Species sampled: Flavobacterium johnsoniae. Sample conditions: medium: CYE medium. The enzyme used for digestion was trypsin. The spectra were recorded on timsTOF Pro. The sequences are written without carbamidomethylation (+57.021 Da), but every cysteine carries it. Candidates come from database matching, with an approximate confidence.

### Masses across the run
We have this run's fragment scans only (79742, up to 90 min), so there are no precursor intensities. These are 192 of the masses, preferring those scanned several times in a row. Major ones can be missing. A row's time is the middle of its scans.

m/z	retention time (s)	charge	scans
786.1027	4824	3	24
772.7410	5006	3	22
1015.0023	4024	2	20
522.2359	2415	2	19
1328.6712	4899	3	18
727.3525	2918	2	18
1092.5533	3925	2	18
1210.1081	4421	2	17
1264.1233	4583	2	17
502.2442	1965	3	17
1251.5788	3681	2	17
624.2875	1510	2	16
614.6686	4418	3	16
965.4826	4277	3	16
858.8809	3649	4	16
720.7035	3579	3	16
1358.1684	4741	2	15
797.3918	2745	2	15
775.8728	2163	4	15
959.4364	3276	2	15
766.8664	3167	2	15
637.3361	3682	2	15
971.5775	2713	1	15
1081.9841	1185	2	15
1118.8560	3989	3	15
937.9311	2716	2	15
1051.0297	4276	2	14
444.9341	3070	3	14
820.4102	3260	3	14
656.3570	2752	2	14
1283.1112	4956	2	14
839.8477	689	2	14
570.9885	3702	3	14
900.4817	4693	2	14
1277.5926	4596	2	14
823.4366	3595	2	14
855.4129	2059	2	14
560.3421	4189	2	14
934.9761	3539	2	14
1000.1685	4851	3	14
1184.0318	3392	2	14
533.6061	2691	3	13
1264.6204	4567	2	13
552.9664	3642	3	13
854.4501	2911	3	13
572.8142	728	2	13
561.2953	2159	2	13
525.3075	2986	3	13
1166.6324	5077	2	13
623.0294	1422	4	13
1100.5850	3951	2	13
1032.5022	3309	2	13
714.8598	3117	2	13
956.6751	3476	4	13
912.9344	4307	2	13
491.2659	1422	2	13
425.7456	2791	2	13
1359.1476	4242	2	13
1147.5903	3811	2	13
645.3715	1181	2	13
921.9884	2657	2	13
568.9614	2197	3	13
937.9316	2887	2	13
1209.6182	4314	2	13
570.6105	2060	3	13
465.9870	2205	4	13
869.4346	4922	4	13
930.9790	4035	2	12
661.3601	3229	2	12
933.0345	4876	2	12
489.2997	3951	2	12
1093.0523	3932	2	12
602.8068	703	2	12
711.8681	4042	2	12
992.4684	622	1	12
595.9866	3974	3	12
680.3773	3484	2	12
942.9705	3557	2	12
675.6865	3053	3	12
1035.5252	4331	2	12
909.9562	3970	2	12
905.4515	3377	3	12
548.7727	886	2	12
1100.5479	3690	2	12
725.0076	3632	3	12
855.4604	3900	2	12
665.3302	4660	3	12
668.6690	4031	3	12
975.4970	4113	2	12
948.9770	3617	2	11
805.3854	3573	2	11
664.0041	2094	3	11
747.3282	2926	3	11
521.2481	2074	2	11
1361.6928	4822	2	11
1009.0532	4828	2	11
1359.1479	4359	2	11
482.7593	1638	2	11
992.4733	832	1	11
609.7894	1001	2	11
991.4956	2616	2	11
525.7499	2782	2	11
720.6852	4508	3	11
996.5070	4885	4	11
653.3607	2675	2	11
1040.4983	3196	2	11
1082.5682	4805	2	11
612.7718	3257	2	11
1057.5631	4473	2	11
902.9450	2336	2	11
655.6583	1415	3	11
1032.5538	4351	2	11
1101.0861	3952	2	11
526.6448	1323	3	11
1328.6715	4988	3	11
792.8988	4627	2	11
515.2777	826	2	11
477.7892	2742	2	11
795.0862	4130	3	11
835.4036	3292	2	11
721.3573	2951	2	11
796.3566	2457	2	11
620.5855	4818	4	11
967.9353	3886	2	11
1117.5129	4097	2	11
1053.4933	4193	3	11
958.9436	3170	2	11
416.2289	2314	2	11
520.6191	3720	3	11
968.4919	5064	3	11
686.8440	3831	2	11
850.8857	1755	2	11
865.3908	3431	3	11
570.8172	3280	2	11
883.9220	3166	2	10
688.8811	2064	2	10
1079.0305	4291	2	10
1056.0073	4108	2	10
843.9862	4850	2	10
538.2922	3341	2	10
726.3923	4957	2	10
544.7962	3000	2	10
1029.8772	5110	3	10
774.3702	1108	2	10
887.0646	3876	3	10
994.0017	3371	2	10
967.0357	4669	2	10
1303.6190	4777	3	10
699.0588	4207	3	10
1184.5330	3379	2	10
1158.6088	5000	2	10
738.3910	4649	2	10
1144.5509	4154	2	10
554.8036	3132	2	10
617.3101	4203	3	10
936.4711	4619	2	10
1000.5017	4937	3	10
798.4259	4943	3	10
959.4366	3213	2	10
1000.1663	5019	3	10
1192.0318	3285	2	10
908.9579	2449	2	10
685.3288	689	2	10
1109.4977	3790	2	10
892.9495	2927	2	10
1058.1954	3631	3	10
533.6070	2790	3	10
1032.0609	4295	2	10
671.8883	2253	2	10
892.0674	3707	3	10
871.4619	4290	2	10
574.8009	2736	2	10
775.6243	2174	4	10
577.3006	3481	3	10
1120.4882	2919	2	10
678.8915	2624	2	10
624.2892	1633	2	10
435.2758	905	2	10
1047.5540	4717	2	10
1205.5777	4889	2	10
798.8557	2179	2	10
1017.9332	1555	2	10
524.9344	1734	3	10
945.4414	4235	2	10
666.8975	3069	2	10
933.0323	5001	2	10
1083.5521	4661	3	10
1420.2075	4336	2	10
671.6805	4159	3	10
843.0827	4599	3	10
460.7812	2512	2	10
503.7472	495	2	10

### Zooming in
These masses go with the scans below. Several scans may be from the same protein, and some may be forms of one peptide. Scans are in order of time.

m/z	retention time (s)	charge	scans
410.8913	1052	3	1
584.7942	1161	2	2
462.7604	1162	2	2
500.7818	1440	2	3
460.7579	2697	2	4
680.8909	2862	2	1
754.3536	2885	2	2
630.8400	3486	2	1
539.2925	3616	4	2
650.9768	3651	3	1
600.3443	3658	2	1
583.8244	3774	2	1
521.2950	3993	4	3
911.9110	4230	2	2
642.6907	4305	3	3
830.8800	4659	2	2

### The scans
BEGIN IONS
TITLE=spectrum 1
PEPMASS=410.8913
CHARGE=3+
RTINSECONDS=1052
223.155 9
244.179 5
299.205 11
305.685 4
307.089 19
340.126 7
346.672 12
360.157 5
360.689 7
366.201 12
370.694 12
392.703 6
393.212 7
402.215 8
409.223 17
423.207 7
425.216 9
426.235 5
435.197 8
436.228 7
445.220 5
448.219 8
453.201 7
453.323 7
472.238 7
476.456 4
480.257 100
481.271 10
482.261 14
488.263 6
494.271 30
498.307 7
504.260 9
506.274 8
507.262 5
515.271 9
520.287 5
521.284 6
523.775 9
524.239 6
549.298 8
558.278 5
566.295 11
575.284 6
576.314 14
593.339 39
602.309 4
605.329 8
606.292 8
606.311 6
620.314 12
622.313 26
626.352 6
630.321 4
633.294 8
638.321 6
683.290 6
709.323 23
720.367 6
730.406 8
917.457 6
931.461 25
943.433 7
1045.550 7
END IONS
Ions assigned: 299.205 b3; 340.126 int(DSH); 409.223 y3; 480.257 y4; 576.314 y5-NH3; 593.339 y5; 620.314 b6-H2O; 638.321 b6; 730.406 y6; 1045.550 y9
Top hit: GKIDSHIAAYR
How sure: confident, 99%

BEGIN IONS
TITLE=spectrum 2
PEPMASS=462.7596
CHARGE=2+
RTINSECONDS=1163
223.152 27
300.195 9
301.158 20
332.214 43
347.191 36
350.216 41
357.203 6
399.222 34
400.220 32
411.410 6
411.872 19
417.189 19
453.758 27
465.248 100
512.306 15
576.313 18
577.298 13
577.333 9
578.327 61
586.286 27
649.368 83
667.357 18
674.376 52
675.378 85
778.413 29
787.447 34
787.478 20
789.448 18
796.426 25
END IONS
Ions assigned: 223.152 a2; 332.214 b3-H2O; 347.191 y3; 350.216 b3; 399.222 int(VDIA); 453.758 p-H2O++; 465.248 b4; 578.327 b5; 649.368 b6; 674.376 y6; 778.413 b7; 787.447 y7
Top hit: HIVDIAEK
How sure: confident, 99%

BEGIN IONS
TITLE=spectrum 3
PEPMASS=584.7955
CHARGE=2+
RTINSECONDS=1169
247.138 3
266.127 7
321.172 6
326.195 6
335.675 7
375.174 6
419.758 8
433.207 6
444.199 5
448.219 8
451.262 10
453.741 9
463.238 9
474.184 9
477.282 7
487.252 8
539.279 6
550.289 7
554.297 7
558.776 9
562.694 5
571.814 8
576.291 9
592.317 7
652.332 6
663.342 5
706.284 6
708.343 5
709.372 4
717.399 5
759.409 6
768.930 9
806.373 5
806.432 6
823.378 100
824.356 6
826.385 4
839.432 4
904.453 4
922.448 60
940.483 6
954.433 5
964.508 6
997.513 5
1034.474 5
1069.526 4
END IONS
Ions assigned: 321.172 y3; 433.207 int(FVDA); 550.289 y5; 576.291 p-NH3++; 708.343 y7; 823.378 y8; 904.453 y9-H2O; 922.448 y9; 1069.526 y10
Top hit: VFVDASTQSSK
How sure: confident, 99%

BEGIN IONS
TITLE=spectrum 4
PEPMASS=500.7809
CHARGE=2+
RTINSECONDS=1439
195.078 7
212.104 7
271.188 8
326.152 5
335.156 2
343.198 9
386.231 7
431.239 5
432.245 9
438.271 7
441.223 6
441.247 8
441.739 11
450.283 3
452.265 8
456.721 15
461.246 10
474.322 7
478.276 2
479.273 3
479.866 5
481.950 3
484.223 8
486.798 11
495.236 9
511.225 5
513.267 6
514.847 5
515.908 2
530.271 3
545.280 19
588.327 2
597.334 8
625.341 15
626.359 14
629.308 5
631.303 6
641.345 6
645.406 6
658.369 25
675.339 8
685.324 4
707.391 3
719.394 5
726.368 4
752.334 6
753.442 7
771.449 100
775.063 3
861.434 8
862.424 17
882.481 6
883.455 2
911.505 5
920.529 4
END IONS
Ions assigned: 212.104 b2-H2O; 343.198 b3; 386.231 y6++; 431.239 y3; 438.271 b4-H2O; 441.739 y7-NH3++; 478.276 int(LINH); 545.280 y4; 641.345 y5-NH3; 658.369 y5; 707.391 b6; 771.449 y6; 882.481 y7-NH3
Top hit: TQLINHFK
How sure: confident, 99%

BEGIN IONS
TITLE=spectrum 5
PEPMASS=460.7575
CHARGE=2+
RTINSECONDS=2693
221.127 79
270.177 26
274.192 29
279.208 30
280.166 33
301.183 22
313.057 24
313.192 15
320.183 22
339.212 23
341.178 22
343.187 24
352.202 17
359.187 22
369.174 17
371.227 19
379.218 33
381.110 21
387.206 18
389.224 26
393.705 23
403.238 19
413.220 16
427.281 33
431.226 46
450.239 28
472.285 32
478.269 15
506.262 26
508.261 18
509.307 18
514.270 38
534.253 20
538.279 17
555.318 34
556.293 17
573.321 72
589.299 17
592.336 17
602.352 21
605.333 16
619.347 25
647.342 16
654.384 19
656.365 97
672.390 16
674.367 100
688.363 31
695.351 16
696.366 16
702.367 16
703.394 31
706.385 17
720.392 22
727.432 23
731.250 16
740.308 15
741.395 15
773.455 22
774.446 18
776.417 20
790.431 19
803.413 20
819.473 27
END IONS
Ions assigned: no assignments
Top hit: no confident match

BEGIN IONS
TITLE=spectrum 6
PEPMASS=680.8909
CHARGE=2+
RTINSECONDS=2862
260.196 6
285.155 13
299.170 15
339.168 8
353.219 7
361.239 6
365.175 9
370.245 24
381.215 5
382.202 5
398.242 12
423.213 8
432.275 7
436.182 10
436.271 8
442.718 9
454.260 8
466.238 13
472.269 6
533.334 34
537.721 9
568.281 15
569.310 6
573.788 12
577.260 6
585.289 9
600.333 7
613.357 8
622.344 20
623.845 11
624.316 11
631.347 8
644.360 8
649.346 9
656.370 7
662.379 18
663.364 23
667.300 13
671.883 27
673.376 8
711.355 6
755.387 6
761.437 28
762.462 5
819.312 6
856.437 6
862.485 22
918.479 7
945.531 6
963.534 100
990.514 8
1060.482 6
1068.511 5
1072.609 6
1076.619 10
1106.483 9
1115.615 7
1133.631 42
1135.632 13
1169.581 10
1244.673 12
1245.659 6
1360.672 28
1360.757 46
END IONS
Ions assigned: 260.196 y2; 285.155 b3; 299.170 int(QGI); 361.239 y3; 370.245 a4; 381.215 b4-NH3; 398.242 b4; 432.275 y4; 533.334 y5; 600.333 b6; 622.344 y12-H2O++; 631.347 y12++; 644.360 y6-H2O; 662.379 y6; 671.883 p-H2O++; 761.437 y7; 862.485 y8; 945.531 y9-H2O; 963.534 y9; 1076.619 y10; 1115.615 y11-H2O; 1133.631 y11; 1244.673 y12-NH3; 1360.757 p
Top hit: VQGITTVETATIK
How sure: confident, 99%

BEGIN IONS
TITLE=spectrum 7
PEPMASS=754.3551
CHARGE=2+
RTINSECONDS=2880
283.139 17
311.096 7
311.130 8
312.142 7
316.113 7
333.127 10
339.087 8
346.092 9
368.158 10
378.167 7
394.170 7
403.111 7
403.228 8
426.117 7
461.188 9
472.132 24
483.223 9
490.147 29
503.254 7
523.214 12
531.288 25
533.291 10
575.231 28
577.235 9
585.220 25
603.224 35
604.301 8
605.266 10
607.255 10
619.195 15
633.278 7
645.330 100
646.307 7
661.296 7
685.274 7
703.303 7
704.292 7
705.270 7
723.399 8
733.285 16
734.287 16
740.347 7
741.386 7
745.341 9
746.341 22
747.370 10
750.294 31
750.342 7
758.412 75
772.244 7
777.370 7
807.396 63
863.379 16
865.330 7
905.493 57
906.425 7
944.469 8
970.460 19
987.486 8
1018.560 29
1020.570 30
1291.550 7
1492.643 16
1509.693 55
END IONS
Ions assigned: 403.111 int(GDDD); 403.228 y4; 472.132 b5-H2O; 490.147 b5; 531.288 y5; 575.231 a6; 585.220 b6-H2O; 603.224 b6; 645.330 y6; 741.386 y7-NH3; 745.341 p-H2O++; 750.294 b7; 758.412 y7; 863.379 b8; 905.493 y8; 1018.560 y9
Top hit: SGDDDLFINQAANK
How sure: probable, 90%

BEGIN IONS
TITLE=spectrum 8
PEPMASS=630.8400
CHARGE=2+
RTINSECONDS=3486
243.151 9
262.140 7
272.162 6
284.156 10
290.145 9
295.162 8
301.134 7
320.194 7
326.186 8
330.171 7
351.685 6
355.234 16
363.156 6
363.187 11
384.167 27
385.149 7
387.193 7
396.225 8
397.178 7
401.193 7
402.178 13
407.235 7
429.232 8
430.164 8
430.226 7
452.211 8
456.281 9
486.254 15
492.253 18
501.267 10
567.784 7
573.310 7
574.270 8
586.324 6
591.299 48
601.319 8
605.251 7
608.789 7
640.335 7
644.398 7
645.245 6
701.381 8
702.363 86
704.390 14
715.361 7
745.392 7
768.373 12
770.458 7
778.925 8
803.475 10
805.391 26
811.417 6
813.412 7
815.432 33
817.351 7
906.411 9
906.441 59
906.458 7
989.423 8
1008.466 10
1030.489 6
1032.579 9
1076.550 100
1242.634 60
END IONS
Ions assigned: 262.140 y2; 272.162 int(GLT); 355.234 b4; 429.232 int(LTDV); 456.281 b5; 574.270 y5-NH3; 591.299 y5; 805.391 y7; 906.441 y8; 1076.550 y10
Top hit: AIGLTDVTIDDK
How sure: probable, 90%

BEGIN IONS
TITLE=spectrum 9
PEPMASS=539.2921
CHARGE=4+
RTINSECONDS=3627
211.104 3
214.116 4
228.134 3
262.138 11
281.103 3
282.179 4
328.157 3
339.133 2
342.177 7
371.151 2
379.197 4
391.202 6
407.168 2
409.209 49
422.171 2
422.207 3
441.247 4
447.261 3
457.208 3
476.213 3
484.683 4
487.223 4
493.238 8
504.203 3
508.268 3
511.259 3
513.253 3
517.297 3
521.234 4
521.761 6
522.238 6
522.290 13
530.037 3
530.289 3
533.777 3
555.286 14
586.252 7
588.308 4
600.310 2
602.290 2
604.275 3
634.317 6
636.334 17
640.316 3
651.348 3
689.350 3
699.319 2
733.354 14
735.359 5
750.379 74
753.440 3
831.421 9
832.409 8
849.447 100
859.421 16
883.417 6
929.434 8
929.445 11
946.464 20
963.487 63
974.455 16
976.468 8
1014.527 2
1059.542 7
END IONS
Ions assigned: no assignments
Top hit: not identified
Some peaks fit a peptide that may have been co-isolated: LNVNNLFDK (2+, m/z 538.79): 228.134 b2; 262.138 y2; 409.209 y3; 441.247 b4; 522.290 y4; 555.286 b5; 636.334 y5; 750.379 y6; 849.447 y7; 963.487 y8

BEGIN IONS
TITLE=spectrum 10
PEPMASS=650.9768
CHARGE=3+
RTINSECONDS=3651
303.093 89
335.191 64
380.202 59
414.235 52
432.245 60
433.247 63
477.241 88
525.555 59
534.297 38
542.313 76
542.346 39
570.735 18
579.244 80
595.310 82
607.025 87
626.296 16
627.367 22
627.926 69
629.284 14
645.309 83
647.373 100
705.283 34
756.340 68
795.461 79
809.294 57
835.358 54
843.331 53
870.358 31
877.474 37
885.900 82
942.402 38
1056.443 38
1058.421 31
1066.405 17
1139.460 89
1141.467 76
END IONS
Ions assigned: 335.191 y3; 414.235 y4-H2O; 432.245 y4; 534.297 b4; 570.735 y10-NH3++; 579.244 y10++; 595.310 y5; 645.309 p-NH3+++; 647.373 b5; 870.358 y7; 877.474 b7-H2O; 1056.443 y9; 1139.460 y10-H2O
Top hit: KEYLLFTDADCYPTSK
How sure: confident, 99%

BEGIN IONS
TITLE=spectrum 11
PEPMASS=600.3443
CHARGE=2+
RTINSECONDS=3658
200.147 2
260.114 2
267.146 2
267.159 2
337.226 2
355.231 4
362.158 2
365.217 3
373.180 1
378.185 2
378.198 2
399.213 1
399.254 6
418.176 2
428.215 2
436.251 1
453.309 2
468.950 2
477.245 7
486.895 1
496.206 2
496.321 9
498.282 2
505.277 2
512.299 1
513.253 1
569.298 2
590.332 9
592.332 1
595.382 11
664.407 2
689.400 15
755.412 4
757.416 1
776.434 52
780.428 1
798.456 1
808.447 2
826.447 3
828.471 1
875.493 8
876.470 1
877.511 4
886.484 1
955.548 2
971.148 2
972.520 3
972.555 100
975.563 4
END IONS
Ions assigned: 378.185 y3; 477.245 y4; 590.332 y5; 595.382 int(PVSVIV); 689.400 y6; 776.434 y7; 875.493 y8; 972.555 y9
Top hit: NIPVSVIVCAK
How sure: confident, 99%

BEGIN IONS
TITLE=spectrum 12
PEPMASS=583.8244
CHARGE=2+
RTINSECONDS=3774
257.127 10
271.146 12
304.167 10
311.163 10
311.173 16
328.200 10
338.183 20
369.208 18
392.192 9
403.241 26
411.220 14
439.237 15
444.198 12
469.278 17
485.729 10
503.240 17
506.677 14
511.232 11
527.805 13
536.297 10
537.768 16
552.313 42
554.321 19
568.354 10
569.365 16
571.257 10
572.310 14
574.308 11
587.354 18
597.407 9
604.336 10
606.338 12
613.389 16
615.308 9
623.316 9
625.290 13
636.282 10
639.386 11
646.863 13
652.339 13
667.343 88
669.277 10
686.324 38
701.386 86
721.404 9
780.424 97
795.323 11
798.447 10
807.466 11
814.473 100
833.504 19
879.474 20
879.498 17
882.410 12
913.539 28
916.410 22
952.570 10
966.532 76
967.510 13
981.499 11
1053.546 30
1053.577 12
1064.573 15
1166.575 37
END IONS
Ions assigned: 338.183 y2; 369.208 b4-H2O; 439.237 y3; 552.313 y4; 667.343 y5; 780.424 y6; 879.498 y7; 966.532 y8; 1053.546 y9
Top hit: LSSVLDITYR
How sure: confident, 99%

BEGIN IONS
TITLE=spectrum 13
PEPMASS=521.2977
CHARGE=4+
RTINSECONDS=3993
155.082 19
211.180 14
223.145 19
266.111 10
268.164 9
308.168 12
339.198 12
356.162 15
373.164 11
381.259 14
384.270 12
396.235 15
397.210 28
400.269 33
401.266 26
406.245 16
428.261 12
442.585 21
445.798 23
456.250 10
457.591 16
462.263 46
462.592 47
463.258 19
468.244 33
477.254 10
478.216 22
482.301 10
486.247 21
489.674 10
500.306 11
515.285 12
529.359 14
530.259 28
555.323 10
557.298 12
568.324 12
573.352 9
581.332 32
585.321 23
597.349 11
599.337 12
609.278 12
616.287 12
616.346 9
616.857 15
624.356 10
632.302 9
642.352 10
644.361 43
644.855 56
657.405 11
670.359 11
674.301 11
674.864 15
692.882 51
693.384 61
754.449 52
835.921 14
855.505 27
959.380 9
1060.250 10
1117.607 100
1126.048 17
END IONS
Ions assigned: 400.269 y3; 428.261 y7++; 456.250 int(TPEK); 462.263 y12+++; 477.254 y8-NH3++; 530.259 int(PGIFD); 581.332 b6-H2O; 599.337 b6; 644.361 y11++; 657.405 y5; 692.882 y12++; 693.384 y12++ isotope; 754.449 y6; 855.505 y7; 1117.607 y9
Top hit: IAELTAVPGIFDTPEKPKR
How sure: probable, 90%

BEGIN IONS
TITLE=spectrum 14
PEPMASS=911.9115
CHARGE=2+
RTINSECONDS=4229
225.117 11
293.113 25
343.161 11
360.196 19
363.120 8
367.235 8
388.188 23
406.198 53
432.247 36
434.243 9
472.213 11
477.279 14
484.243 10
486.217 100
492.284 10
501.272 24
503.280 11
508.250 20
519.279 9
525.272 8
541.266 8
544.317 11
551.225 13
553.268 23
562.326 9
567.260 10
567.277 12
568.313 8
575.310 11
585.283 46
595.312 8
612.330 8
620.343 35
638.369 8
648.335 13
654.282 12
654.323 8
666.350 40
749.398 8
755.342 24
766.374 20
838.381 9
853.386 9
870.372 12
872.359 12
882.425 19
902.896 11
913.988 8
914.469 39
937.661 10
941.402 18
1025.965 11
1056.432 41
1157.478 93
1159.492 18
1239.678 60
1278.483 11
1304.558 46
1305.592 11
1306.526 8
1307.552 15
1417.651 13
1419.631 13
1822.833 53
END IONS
Against scan 10, the neutral mass is about 128.10 Da lighter. The peaks in common include that scan's y4, y5, y7 and y9. Moved by the same mass: scan 10's b4 to 406.198 (b3 here), b5 to 519.279 (b4 here).
Ions assigned: 293.113 b2; 388.188 b3-H2O; 406.198 b3; 432.247 y4; 501.272 b4-H2O; 519.279 b4; 595.312 y5; 648.335 b5-H2O; 666.350 b5; 749.398 b6-H2O; 755.342 y6; 838.381 y14-H2O++; 870.372 y7; 882.425 b7; 902.896 p-H2O++; 941.402 y8; 1056.432 y9; 1157.478 y10; 1304.558 y11; 1417.651 y12; 1822.833 p
Top hit: EYLLFTDADCYPTSK
How sure: confident, 99%

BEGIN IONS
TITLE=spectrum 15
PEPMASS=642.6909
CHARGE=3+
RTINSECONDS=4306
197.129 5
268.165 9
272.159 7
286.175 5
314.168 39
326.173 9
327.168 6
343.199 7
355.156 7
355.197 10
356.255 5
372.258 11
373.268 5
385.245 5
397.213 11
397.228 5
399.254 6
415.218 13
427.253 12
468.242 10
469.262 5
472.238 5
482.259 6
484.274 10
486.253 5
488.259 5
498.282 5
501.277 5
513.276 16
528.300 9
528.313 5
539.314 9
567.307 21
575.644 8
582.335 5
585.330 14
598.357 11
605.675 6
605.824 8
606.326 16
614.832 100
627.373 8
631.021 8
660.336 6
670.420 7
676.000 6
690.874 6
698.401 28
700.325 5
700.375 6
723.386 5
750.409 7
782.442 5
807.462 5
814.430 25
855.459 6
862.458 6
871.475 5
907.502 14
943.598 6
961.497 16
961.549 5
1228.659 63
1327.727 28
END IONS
Ions assigned: 197.129 int(VP); 268.165 int(AVP); 272.159 int(TAV); 286.175 a3; 314.168 b3; 355.197 int(PEK); 372.258 y3; 385.245 int(LTAV); 415.218 int(AELT); 427.253 b4; 484.274 y4-NH3; 528.300 b5; 598.357 y5; 605.824 y11-H2O++; 606.326 y11-NH3++; 614.832 y11++; 690.874 y13-H2O++; 698.401 b7; 750.409 y14++; 814.430 y7; 862.458 y16-H2O++; 871.475 y16++; 961.497 y8; 1228.659 y11; 1327.727 y12
Top hit: IAELTAVPGIFDTPEKPK
How sure: confident, 99%

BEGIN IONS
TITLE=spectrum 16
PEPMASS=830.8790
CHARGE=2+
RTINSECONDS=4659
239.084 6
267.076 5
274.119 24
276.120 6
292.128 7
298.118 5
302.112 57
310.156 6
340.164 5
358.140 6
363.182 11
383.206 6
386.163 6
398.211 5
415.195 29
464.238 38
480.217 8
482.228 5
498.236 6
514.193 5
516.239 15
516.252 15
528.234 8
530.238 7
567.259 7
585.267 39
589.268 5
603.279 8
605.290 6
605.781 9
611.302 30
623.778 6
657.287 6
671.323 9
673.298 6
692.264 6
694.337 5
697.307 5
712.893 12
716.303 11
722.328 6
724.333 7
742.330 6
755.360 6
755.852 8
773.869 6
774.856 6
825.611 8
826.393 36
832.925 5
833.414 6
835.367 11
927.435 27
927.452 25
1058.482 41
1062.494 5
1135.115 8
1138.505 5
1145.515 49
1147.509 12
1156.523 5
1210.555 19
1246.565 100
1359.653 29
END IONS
Ions assigned: 274.119 a2; 302.112 b2; 363.182 y3; 415.195 b3; 464.238 y4; 498.236 b4-H2O; 516.252 b4; 585.267 b5-H2O; 603.279 b5; 611.302 y5; 623.778 y11++; 671.323 y12-H2O++; 716.303 b6-H2O; 722.328 y6-NH3; 826.393 y7; 835.367 b7; 927.435 y8; 1058.482 y9; 1145.515 y10; 1246.565 y11; 1359.653 y12
Top hit: DWITSMTSQFTESK
How sure: confident, 99%

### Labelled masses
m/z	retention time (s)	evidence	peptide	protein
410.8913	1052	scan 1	GKIDSHIAAYR	engB
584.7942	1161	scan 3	VFVDASTQSSK	TonB-dependent receptor, plug (A5FNS1)
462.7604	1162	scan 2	HIVDIAEK	pepT
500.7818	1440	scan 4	TQLINHFK	engB
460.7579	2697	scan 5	unlabelled	-
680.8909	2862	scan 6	VQGITTVETATIK	TonB-dependent receptor, plug (A5FNS1)
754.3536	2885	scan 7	SGDDDLFINQAANK	Glycosyltransferase, catalytic subunit of cellulose synthase and poly-beta-1,6-N-acetylglucosamine synthase (A0A1M7DM90)
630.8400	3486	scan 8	AIGLTDVTIDDK	pepT
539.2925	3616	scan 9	unlabelled	-
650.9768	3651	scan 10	KEYLLFTDADCYPTSK	Glycosyltransferase, catalytic subunit of cellulose synthase and poly-beta-1,6-N-acetylglucosamine synthase (A0A1M7DM90)
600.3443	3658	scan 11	NIPVSVIVCAK	Glycosyltransferase, catalytic subunit of cellulose synthase and poly-beta-1,6-N-acetylglucosamine synthase (A0A1M7DM90)
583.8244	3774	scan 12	LSSVLDITYR	TonB-dependent receptor, plug (A5FNS1)
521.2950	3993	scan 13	IAELTAVPGIFDTPEKPKR	pepT
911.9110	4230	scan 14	EYLLFTDADCYPTSK	Glycosyltransferase, catalytic subunit of cellulose synthase and poly-beta-1,6-N-acetylglucosamine synthase (A0A1M7DM90)
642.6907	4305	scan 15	IAELTAVPGIFDTPEKPK	pepT
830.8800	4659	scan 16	DWITSMTSQFTESK	Glycosyltransferase, catalytic subunit of cellulose synthase and poly-beta-1,6-N-acetylglucosamine synthase (A0A1M7DM90)

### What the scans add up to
- Scans 1 and 4: 2 peptides of Probable GTP-binding protein EngB (engB, A5FIZ1). These scans cover residues 59-66 and 150-160 of its 210 residues.
- Scans 2, 8, 13 and 15: 4 peptides of Peptidase T (pepT, A0A1M5PV13). These scans cover residues 44-55, 336-343 and 405-423 of its 425 residues.
- Scans 3, 6 and 12: 3 peptides of TonB-dependent receptor, plug (Fjoh_0118, A5FNS1). These scans cover residues 118-130, 218-227 and 752-762 of its 821 residues.
- Scans 7, 10, 11, 14 and 16: 5 peptides of Glycosyltransferase, catalytic subunit of cellulose synthase and poly-beta-1,6-N-acetylglucosamine synthase (SAMN05444388_103204, A0A1M7DM90). These scans cover residues 39-49, 125-154 and 224-237 of its 368 residues.